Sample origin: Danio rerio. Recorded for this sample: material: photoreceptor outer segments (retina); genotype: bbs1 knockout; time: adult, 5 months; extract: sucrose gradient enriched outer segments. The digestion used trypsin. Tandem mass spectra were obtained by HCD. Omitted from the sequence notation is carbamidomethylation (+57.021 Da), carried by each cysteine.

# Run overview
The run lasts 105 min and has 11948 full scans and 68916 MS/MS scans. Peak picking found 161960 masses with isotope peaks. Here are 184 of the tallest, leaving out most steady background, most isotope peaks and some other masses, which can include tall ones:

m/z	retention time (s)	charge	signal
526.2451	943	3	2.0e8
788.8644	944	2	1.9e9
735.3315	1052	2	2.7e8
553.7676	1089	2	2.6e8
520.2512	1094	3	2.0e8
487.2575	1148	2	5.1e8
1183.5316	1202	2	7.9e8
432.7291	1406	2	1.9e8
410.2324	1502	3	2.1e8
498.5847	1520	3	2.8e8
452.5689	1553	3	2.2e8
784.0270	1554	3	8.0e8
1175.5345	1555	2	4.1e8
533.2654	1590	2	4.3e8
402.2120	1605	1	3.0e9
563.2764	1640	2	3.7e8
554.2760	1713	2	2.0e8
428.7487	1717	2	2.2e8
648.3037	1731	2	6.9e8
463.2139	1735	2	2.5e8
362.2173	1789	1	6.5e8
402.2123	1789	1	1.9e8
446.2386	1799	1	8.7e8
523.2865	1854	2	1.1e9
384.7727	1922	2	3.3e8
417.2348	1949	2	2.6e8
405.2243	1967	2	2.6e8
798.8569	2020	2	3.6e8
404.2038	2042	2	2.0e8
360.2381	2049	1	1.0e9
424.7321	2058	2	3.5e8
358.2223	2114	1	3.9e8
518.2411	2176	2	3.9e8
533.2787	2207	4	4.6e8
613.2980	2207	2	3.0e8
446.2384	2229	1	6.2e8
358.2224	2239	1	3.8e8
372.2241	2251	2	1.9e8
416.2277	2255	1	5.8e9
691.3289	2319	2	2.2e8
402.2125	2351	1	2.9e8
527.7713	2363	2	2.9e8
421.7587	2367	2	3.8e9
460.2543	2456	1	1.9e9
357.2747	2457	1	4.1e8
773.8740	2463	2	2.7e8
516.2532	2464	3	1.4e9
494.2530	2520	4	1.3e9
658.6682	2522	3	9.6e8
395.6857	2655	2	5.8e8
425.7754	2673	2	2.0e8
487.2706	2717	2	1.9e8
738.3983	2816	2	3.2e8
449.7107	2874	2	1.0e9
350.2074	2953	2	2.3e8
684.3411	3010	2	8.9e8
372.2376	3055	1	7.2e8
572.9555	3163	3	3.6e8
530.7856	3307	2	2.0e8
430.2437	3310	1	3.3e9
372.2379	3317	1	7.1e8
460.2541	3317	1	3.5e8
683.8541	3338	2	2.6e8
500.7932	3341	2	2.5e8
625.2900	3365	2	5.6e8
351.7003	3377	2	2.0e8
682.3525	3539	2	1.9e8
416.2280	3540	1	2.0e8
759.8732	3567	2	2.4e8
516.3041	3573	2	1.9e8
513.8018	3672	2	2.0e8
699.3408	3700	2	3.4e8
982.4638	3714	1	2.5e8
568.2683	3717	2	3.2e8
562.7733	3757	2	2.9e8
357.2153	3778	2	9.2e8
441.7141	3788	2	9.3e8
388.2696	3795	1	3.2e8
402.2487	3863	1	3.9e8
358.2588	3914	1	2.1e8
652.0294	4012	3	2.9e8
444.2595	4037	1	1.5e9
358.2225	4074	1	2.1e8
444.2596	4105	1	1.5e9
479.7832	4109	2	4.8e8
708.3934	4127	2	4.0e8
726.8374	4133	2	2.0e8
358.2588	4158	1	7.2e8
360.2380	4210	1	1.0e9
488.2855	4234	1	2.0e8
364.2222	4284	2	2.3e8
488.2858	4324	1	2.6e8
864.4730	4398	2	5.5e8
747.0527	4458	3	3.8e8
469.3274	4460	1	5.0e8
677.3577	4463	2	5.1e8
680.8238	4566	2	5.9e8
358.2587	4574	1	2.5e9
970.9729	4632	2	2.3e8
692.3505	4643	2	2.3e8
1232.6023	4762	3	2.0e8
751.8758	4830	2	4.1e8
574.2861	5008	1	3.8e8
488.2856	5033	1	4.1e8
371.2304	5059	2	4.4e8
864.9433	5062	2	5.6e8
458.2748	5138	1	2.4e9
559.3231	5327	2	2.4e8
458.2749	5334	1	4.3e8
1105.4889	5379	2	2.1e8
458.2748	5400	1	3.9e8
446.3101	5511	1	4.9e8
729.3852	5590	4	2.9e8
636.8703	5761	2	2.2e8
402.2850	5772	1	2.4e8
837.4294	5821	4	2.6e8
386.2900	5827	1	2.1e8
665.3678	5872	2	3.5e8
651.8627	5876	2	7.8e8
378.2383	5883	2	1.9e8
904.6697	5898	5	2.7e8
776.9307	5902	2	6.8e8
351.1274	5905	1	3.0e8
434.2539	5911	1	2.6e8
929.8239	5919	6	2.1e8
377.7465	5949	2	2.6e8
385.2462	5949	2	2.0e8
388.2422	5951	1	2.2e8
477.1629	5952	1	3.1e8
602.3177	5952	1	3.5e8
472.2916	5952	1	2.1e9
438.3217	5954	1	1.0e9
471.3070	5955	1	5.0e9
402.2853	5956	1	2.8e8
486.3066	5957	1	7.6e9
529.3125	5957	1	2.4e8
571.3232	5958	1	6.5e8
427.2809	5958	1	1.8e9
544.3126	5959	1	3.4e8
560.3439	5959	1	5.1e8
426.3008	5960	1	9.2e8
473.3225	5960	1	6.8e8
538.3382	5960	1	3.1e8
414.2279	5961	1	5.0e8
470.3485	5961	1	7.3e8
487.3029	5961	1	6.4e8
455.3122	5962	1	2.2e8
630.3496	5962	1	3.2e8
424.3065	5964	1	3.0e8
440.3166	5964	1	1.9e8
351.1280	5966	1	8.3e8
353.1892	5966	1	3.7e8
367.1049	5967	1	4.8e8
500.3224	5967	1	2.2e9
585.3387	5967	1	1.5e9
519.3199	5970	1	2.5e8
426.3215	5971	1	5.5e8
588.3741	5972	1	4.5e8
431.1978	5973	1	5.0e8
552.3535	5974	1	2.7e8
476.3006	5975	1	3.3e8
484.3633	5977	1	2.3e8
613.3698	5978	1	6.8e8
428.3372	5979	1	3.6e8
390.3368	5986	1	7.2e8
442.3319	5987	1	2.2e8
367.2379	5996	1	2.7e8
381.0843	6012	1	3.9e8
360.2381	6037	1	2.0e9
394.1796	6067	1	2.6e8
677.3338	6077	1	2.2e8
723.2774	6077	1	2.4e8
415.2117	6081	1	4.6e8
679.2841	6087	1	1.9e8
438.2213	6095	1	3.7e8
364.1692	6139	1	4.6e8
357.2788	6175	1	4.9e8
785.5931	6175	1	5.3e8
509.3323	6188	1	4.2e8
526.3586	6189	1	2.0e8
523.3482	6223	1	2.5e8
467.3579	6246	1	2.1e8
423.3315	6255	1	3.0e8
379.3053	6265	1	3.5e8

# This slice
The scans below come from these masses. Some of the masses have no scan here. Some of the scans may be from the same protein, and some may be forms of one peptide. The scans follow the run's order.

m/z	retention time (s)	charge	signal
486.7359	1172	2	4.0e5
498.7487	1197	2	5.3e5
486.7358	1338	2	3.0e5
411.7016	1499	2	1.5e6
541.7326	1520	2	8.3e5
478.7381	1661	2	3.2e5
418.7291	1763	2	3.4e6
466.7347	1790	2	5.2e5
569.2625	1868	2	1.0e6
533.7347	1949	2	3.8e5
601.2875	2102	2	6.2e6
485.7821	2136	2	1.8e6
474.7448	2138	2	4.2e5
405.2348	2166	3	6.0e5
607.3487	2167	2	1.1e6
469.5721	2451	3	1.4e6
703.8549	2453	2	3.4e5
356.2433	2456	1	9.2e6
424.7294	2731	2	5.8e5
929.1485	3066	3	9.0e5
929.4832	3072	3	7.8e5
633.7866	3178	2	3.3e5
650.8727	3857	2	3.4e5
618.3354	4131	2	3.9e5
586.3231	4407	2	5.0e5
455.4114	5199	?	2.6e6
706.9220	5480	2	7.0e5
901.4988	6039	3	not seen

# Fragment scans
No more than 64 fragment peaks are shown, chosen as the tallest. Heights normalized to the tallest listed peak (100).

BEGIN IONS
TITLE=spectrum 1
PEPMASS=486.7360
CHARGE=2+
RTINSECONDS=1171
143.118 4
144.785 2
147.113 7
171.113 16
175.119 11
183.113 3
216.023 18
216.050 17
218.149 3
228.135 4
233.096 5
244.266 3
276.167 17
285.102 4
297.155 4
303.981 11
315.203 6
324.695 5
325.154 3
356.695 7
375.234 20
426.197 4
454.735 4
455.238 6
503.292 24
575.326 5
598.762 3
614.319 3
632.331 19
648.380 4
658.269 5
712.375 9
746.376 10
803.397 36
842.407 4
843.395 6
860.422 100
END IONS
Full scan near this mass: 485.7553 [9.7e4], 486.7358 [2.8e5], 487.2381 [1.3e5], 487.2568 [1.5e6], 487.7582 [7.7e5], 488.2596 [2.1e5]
Match: MEHM[Oxidation]LPAK (probable)
Matched peaks: 712.375 (y6), 356.695 (y6²⁺), 147.113 (y1), 315.203 (y3), 324.695 (y6-CH4SO²⁺), 658.269 (b5), 575.326 (y5), 233.096 (a2), 648.380 (y6-CH4SO), 454.735 (parent-CH4SO²⁺), 218.149 (y2)

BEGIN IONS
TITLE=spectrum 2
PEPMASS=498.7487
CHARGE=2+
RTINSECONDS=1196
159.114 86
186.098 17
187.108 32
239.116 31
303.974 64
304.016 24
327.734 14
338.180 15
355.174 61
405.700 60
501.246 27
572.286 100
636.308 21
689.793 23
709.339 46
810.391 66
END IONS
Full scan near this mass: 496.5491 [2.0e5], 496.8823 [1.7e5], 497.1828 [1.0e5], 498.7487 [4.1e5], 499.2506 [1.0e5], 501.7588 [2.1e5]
Match: SVTHAYYR (secure)
Matched peaks: 572.286 (y4), 159.114 (a2), 810.391 (y6), 355.174 (y5²⁺), 405.700 (y6²⁺), 709.339 (y5), 187.108 (b2), 239.116 (int. TH), 501.246 (y3), 338.180 (y2)

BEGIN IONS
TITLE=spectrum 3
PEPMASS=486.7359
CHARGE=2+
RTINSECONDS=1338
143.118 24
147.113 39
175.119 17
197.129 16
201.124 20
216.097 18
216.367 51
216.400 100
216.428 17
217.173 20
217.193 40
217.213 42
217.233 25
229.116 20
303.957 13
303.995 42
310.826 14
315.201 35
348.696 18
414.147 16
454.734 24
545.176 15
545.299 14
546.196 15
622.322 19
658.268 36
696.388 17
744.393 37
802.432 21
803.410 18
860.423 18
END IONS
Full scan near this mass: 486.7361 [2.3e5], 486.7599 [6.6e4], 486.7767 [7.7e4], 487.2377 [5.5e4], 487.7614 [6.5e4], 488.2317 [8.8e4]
Same precursor as scan 1, but 3 min later. A modification may sit on another residue here, which would move the fragments between the two sites. Shared peaks include that scan's b5, y1 and y3.
Match: M[Oxidation]EHMLPAK (secure)
Matched peaks: 147.113 (y1), 658.268 (b5), 315.201 (y3), 454.734 (parent-CH4SO²⁺), 201.124 (y2-NH3), 348.696 (y6²⁺), 696.388 (y6), 414.147 (b3), 545.176 (b4)

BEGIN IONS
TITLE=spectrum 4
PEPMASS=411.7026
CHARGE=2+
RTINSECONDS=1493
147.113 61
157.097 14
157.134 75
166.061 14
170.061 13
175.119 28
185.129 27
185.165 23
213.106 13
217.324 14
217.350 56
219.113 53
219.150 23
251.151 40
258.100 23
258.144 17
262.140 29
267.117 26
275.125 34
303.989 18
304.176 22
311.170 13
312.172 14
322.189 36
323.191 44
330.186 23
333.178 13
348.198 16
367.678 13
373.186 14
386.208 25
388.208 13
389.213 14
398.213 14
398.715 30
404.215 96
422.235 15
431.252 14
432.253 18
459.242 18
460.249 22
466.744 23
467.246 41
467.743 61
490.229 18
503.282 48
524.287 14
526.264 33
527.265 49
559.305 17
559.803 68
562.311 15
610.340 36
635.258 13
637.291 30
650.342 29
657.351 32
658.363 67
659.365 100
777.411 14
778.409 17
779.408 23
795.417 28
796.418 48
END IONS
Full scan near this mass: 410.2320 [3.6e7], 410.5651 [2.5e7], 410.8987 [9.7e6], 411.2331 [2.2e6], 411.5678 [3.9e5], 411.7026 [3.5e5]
Match: GDFVAADK (secure)
Matched peaks: 404.215 (y4), 147.113 (y1), 503.282 (y5), 262.140 (y2), 386.208 (y4-H2O), 490.229 (b5), 333.178 (y3)

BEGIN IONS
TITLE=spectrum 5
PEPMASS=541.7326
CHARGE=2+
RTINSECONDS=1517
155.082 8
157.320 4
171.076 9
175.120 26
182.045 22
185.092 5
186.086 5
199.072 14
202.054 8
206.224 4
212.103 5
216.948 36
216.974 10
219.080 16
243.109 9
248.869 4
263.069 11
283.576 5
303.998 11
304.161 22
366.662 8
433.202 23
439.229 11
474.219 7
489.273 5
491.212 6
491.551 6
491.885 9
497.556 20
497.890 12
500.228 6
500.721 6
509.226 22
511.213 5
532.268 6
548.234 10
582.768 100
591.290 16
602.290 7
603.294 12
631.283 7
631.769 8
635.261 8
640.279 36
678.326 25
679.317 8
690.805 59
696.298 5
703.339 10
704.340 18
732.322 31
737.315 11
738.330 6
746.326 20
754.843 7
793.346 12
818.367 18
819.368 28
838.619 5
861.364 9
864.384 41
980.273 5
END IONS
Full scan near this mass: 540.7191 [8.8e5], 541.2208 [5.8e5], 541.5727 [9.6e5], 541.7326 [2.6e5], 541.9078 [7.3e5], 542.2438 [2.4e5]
Match: AM[Oxidation]ADSPGFDR (probable)
Matched peaks: 864.384 (y8), 175.120 (y1), 678.326 (y6), 219.080 (b2), 591.290 (y5), 793.346 (y7), 155.082 (b2-CH4SO)
Probably mixed in: GGQTDFREPSDEER, 3+, precursor 541.57. Ions: 243.109 (b3), 304.161 (y2), 433.202 (y3), 548.234 (y4), 635.261 (y5), 732.322 (y6), 861.364 (y7)

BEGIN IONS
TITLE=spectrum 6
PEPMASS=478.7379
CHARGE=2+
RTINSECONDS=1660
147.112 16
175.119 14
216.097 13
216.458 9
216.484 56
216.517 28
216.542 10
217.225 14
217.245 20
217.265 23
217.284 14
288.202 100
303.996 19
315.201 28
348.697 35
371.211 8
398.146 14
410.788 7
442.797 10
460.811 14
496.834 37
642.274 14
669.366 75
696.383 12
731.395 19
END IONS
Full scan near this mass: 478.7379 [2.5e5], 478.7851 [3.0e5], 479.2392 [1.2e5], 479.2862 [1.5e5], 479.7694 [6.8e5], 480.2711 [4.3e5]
Relative to scan 3, this peptide measures about 16.00 Da lighter. Recurring here: scan 3's y1, y3, y6 and y6²⁺. Shifted by that mass: scan 3's b3 to 398.146, b5 to 642.274.
Match: MEHMLPAK (probable)
Matched peaks: 348.697 (y6²⁺), 315.201 (y3), 147.112 (y1), 398.146 (b3), 642.274 (b5), 696.383 (y6)

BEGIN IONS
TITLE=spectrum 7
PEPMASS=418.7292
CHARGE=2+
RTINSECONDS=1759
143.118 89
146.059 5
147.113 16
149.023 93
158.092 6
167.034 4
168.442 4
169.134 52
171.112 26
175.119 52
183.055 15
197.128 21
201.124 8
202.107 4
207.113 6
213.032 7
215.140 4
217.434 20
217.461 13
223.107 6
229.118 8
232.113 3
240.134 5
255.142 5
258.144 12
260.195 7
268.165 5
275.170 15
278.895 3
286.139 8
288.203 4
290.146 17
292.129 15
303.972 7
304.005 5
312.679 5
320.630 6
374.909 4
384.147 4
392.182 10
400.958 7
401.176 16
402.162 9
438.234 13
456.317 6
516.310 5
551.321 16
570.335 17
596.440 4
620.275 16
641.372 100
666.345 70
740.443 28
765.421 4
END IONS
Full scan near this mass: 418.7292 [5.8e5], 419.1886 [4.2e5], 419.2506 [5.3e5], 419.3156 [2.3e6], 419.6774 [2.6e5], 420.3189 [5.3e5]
Match: AVDLYQK (secure)
Matched peaks: 143.118 (a2), 666.345 (y5), 171.112 (b2), 551.321 (y4), 147.113 (y1), 275.170 (y2), 438.234 (y3), 258.144 (a3), 392.182 (int. DLY), 286.139 (b3), 765.421 (y6)

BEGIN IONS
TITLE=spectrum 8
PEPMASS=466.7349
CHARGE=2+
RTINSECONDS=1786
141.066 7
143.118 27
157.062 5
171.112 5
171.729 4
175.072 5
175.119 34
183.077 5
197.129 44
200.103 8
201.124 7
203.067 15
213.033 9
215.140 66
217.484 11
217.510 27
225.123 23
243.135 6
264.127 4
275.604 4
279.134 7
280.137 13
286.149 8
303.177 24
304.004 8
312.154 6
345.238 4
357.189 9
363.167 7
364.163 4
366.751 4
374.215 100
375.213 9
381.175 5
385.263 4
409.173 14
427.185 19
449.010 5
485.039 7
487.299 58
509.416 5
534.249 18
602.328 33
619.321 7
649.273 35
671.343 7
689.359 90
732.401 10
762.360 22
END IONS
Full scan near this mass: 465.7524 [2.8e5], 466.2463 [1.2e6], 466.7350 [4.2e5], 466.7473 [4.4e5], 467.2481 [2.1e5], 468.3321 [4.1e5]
Match: GIIDCAQR (probable)
Matched peaks: 374.215 (y3), 649.273 (y5), 175.119 (y1), 143.118 (a2), 303.177 (y2), 762.360 (y6), 534.249 (y4), 357.189 (y3-NH3), 286.149 (y2-NH3), 171.112 (b2)

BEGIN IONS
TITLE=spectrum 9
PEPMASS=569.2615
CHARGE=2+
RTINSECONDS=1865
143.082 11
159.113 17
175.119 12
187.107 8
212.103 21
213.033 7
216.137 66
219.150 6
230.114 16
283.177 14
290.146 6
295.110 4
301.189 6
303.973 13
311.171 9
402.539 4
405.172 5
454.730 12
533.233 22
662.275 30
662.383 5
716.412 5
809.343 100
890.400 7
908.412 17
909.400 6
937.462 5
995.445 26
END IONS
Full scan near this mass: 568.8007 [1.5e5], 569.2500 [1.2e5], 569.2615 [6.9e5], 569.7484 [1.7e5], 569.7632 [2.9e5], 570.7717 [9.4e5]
Match: AASVFENEDR (secure)
Matched peaks: 809.343 (y6), 662.275 (y5), 995.445 (y8), 533.233 (y4), 212.103 (b3-H2O), 908.412 (y7), 159.113 (int. SV-CO), 230.114 (b3), 175.119 (y1), 143.082 (b2), 311.171 (b4-H2O), 187.107 (int. SV), 890.400 (y7-H2O), 290.146 (y2), 405.172 (y6²⁺)

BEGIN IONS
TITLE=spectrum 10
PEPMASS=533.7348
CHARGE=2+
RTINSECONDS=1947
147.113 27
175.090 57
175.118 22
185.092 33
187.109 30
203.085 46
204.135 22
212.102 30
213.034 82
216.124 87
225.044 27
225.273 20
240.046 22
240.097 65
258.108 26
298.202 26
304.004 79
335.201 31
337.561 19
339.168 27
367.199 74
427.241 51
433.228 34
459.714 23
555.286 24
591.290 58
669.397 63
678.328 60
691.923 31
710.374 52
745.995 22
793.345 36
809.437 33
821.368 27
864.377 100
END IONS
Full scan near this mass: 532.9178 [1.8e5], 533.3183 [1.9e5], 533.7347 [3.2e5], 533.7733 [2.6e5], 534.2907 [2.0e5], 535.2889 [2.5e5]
Compared with scan 5, the neutral mass is about 16.00 Da lighter. Shared peaks include that scan's y1, y5, y6, y7 and y8. Shifted by that mass: that scan's b2 to 203.085.
Match: AMADSPGFDR (secure)
Matched peaks: 864.377 (y8), 678.328 (y6), 591.290 (y5), 175.090 (a2), 203.085 (b2), 793.345 (y7), 175.118 (y1)

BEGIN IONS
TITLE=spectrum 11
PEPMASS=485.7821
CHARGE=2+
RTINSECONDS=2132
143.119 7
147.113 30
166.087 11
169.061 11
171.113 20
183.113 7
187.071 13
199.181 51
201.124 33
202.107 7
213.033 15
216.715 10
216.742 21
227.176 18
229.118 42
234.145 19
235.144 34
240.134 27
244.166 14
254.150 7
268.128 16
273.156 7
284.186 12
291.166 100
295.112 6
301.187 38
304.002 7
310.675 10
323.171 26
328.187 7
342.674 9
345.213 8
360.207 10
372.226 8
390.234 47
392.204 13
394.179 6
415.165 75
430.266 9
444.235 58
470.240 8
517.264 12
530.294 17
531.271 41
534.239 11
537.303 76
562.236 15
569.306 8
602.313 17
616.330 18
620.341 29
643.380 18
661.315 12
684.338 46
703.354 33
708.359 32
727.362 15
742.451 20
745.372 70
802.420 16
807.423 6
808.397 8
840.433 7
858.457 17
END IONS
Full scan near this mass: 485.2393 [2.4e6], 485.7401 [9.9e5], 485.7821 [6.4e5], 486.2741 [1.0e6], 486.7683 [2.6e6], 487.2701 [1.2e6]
Match: VEVLSAAPGK (probable)
Matched peaks: 229.118 (b2), 301.187 (y3), 201.124 (a2), 147.113 (y1), 742.451 (y8), 643.380 (y7), 530.294 (y6), 372.226 (y4), 328.187 (b3)
Probably mixed in: EGVM[Oxidation]FVGSK, 2+, precursor 485.24. Ions: 187.071 (b2), 234.145 (y2), 291.166 (y3), 390.234 (y4), 537.303 (y5), 684.338 (y6), 840.433 (y8)

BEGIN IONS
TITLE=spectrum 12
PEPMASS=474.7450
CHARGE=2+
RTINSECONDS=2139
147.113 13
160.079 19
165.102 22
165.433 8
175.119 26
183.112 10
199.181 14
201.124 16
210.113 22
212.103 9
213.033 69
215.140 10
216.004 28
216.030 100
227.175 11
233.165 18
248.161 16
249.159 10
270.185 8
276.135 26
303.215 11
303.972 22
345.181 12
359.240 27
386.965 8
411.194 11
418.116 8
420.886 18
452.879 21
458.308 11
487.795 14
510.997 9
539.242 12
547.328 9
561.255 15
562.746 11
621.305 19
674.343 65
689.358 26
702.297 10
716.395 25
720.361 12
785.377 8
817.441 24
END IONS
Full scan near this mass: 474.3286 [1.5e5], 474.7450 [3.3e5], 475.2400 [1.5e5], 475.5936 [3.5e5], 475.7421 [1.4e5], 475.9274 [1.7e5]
Match: MTEEVALR (probable)
Matched peaks: 359.240 (y3), 175.119 (y1), 716.395 (y6), 817.441 (y7), 458.308 (y4)

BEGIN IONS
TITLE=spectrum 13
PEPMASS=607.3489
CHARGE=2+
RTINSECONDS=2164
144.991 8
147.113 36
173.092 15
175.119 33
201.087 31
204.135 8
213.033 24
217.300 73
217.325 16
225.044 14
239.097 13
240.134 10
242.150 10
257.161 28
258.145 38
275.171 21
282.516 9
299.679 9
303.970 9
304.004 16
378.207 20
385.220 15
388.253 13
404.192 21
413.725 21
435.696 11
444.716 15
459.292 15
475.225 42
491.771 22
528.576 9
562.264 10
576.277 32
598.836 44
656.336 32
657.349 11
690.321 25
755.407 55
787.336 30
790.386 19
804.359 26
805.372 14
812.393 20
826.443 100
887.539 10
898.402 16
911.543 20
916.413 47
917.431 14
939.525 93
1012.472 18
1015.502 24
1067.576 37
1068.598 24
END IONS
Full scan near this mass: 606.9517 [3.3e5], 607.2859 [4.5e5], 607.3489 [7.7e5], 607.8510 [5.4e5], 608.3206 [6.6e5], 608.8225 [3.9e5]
Match: RLDEAAVALQK (secure)
Matched peaks: 826.443 (b8), 939.525 (b9), 755.407 (b7), 598.836 (parent-NH3²⁺), 258.145 (y2-NH3), 1067.576 (b10), 147.113 (y1), 656.336 (b6), 201.087 (int. EA), 257.161 (y2-H2O), 275.171 (y2), 413.725 (b8²⁺), 378.207 (b7²⁺), 385.220 (b3), 459.292 (y4), 173.092 (int. EA-CO), 388.253 (y3), 242.150 (int. LQ)

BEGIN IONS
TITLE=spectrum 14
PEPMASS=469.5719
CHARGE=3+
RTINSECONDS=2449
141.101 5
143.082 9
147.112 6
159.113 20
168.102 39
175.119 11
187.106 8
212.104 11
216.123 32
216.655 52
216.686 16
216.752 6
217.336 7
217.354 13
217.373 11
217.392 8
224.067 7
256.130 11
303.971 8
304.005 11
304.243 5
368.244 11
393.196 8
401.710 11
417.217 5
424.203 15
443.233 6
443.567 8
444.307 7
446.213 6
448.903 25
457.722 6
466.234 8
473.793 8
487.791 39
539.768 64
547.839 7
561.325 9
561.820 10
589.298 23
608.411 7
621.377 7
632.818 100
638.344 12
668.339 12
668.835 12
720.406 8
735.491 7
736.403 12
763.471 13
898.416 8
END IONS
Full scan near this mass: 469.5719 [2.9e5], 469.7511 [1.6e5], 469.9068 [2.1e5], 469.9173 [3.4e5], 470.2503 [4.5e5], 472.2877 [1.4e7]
Compared with scan 9, the neutral mass is about 269.19 Da heavier. Shared peaks include that scan's b2 and y1. Shifted by that mass, divided by the ion's charge: that scan's y6²⁺ to 539.768 (y8²⁺ here).
Match: AASVFENEDRLR (secure)
Matched peaks: 632.818 (y10²⁺), 539.768 (y8²⁺), 589.298 (y9²⁺), 668.835 (y11²⁺+i), 668.339 (y11²⁺), 401.710 (y6²⁺), 175.119 (y1), 212.104 (b3-H2O), 143.082 (b2), 466.234 (y7²⁺), 393.196 (y6-NH3²⁺), 444.307 (y3), 457.722 (y7-NH3²⁺)

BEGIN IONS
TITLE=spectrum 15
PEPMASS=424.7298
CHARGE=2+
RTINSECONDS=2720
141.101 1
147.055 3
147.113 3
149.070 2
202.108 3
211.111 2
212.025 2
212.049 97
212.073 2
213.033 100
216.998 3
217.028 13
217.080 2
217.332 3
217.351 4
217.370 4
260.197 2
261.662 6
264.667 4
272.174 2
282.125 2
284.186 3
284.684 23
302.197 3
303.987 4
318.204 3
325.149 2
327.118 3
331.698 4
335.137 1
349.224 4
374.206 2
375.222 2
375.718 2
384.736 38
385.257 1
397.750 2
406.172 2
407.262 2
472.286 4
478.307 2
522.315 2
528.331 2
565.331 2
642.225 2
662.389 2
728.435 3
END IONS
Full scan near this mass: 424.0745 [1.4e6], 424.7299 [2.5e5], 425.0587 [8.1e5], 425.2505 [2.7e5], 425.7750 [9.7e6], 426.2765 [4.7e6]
Match: EGPSAFLK (probable)
Matched peaks: 331.698 (y6²⁺), 147.113 (y1), 565.331 (y5), 662.389 (y6), 260.197 (y2), 478.307 (y4), 407.262 (y3)

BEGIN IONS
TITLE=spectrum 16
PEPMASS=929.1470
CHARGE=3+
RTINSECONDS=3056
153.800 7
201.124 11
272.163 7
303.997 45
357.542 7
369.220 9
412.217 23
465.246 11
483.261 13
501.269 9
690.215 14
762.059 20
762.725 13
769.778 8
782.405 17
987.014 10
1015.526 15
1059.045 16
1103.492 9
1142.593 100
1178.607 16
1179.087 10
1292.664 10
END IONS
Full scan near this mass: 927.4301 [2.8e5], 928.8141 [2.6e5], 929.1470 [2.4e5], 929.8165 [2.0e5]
Match: TVAASAPASGPTPSLVASQTAHPGTSAPPR picked at isotope +1 (uncertain)
Matched peaks: 1142.593 (y24²⁺), 412.217 (b5-H2O), 483.261 (b6-H2O), 201.124 (b2), 1292.664 (y28²⁺), 501.269 (b6), 272.163 (b3)

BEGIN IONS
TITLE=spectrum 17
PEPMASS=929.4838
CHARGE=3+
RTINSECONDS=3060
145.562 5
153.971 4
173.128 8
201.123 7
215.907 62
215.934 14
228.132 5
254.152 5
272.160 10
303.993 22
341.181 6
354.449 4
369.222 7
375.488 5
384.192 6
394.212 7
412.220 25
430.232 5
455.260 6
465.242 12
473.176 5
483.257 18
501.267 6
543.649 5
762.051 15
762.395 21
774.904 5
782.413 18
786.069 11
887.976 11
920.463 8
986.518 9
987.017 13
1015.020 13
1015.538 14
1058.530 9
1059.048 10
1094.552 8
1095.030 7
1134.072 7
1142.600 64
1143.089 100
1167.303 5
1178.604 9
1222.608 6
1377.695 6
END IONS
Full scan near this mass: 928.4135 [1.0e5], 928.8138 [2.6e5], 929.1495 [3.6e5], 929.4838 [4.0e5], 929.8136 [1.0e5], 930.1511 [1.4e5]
Match: TVAASAPASGPTPSLVASQTAHPGTSAPPR picked at isotope +2 (probable)
Matched peaks: 1142.600 (y24²⁺), 412.220 (b5-H2O), 483.257 (b6-H2O), 782.413 (y8), 987.017 (y20²⁺+i), 1015.020 (y21²⁺), 272.160 (b3), 1058.530 (y22²⁺), 986.518 (y20²⁺), 173.128 (a2), 201.123 (b2), 369.222 (y3), 1134.072 (y24-NH3²⁺), 1377.695 (y14), 501.267 (b6), 254.152 (b3-H2O), 430.232 (b5)

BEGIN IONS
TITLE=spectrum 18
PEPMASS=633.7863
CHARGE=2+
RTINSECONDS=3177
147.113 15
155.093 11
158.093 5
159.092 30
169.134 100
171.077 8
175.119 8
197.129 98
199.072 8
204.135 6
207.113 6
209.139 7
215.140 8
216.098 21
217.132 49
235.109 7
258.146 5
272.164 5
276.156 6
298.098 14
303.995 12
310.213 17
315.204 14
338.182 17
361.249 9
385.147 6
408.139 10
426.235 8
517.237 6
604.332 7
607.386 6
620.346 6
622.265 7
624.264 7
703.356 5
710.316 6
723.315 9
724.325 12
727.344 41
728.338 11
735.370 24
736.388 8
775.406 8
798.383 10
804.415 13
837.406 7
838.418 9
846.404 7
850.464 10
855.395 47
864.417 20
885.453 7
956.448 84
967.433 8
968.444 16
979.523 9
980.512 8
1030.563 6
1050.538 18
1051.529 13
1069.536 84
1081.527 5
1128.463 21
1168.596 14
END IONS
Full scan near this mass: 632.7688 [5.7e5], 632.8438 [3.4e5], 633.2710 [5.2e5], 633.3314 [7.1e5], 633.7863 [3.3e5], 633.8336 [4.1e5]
Match: unassigned

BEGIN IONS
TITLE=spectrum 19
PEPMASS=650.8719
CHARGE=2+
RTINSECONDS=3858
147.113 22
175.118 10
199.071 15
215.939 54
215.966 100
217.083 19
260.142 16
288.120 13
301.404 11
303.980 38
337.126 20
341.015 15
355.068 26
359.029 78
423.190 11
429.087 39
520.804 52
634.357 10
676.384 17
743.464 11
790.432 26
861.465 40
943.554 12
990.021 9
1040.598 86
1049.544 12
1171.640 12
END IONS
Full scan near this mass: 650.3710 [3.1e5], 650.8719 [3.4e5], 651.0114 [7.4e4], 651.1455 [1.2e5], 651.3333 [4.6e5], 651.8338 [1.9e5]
Match: KMPEAIQLIEK picked at isotope +1 (secure)
Matched peaks: 1040.598 (y9), 520.804 (y9²⁺), 147.113 (y1), 260.142 (b2), 943.554 (y8), 1171.640 (y10), 743.464 (y6)

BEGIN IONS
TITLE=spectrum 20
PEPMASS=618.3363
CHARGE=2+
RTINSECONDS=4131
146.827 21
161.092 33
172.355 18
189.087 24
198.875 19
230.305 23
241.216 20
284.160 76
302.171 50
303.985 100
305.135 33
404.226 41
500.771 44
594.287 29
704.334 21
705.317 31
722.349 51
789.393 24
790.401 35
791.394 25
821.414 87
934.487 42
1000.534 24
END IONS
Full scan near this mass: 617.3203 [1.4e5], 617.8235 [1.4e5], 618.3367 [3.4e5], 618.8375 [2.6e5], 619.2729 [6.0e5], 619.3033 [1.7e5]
Match: TSLLVQFDQGK (secure)
Matched peaks: 821.414 (y7), 284.160 (b3-H2O), 722.349 (y6), 302.171 (b3), 161.092 (a2), 705.317 (y6-NH3), 594.287 (y5), 189.087 (b2), 704.334 (y6-H2O)

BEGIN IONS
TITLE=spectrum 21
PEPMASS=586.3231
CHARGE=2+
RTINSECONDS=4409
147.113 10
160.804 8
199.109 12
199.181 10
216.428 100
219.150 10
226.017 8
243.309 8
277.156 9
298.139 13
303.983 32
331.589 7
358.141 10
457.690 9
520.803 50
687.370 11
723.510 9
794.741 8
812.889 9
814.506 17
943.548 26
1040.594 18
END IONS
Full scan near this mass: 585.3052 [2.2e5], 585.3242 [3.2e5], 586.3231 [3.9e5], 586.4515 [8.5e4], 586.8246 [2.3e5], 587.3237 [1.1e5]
Match: MPEAIQLIEK (probable)
Matched peaks: 520.803 (y9²⁺), 943.548 (y8), 1040.594 (y9), 814.506 (y7), 298.139 (int. PEA), 147.113 (y1), 358.141 (b3)

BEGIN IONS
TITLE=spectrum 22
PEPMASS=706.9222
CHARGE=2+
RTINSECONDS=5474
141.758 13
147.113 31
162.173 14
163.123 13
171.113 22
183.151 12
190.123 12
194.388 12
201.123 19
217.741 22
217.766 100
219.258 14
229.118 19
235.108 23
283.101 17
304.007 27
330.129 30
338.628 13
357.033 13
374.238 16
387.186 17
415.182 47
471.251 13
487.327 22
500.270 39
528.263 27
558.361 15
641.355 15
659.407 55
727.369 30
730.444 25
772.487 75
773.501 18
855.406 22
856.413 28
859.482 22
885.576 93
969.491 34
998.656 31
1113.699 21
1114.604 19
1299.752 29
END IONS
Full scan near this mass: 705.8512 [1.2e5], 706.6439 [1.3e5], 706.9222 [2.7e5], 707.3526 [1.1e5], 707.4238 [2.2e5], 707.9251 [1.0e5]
Match: IGEDILITAQVLK (secure)
Matched peaks: 885.576 (y8), 772.487 (y7), 659.407 (y6), 415.182 (b4), 500.270 (a5), 147.113 (y1), 998.656 (y9), 1299.752 (y12), 528.263 (b5), 487.327 (y4), 171.113 (b2), 1113.699 (y10), 201.123 (int. DI-CO), 229.118 (int. DI), 387.186 (a4), 641.355 (b6), 558.361 (y5)

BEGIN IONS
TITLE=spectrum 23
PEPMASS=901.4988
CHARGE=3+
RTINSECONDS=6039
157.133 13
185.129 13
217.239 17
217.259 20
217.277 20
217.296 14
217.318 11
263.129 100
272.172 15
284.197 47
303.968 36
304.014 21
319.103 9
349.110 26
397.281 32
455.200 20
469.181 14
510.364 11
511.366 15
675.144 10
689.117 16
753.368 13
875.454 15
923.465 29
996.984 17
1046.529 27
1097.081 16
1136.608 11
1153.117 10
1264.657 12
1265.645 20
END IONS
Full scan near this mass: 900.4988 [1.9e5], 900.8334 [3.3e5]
Match: LAVLPSLHTITLHGNPIVSERDYR picked at isotope +1 (uncertain)
Matched peaks: 284.197 (b3), 397.281 (b4), 157.133 (a2), 185.129 (b2), 1153.117 (y20²⁺)

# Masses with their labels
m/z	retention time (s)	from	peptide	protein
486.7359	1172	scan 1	MEHM[Oxidation]LPAK	mpc2b
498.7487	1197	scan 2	SVTHAYYR	Uncharacterized protein isoform X3 (A0AC58IQZ8)
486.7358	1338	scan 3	M[Oxidation]EHMLPAK	mpc2b
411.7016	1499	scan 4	GDFVAADK	napgb
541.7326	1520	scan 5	AM[Oxidation]ADSPGFDR	acot13
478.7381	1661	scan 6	MEHMLPAK	mpc2b
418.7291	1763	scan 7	AVDLYQK	napgb
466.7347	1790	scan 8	GIIDCAQR	slc25a18
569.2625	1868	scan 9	AASVFENEDR	napgb
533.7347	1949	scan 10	AMADSPGFDR	acot13
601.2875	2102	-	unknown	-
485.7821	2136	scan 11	VEVLSAAPGK	acot13
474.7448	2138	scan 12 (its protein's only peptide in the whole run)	MTEEVALR	afmid (rests on one peptide)
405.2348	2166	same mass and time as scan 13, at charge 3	RLDEAAVALQK	napgb
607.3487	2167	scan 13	RLDEAAVALQK	napgb
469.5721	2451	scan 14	AASVFENEDRLR	napgb
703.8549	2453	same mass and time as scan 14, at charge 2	AASVFENEDRLR	napgb
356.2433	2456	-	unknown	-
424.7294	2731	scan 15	EGPSAFLK	slc25a18
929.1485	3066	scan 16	TVAASAPASGPTPSLVASQTAHPGTSAPPR picked at isotope +1 (uncertain)	slc25a18, if the peptide is right
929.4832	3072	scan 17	TVAASAPASGPTPSLVASQTAHPGTSAPPR picked at isotope +2	slc25a18
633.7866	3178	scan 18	unknown	-
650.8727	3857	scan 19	KMPEAIQLIEK picked at isotope +1	napgb
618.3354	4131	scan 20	TSLLVQFDQGK	Uncharacterized protein isoform X3 (A0AC58IQZ8)
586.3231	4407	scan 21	MPEAIQLIEK	napgb
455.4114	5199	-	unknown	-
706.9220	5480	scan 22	IGEDILITAQVLK	acot13
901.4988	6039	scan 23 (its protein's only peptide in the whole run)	LAVLPSLHTITLHGNPIVSERDYR picked at isotope +1 (uncertain)	lrrc51, if the peptide is right (rests on one peptide)

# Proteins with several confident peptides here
- Scans 2 and 20: 2 peptides of Uncharacterized protein isoform X3 (zgc:112183, A0AC58IQZ8). These scans cover residues 97-107 and 148-155 of its 278 residues.
- Scans 4, 7, 9, 13, 14, 19 and 21: 7 peptides of Gamma-soluble NSF attachment protein (napgb, Q6DGJ7). These scans cover residues 90-100, 133-151, 169-179 and 208-215 of its 311 residues.
- Scans 5, 10, 11 and 22: 3 peptides of Acyl-coenzyme A thioesterase 13 (acot13, F6P1Y9). These scans cover residues 20-29, 34-43 and 102-114 of its 146 residues.
- Scans 8, 15 and 17: 3 peptides of Mitochondrial glutamate carrier 1 isoform X1 (slc25a18, A0AC58IXY0). These scans cover residues 140-169, 272-279 and 284-291 of its 324 residues. Scan 16 may belong here too.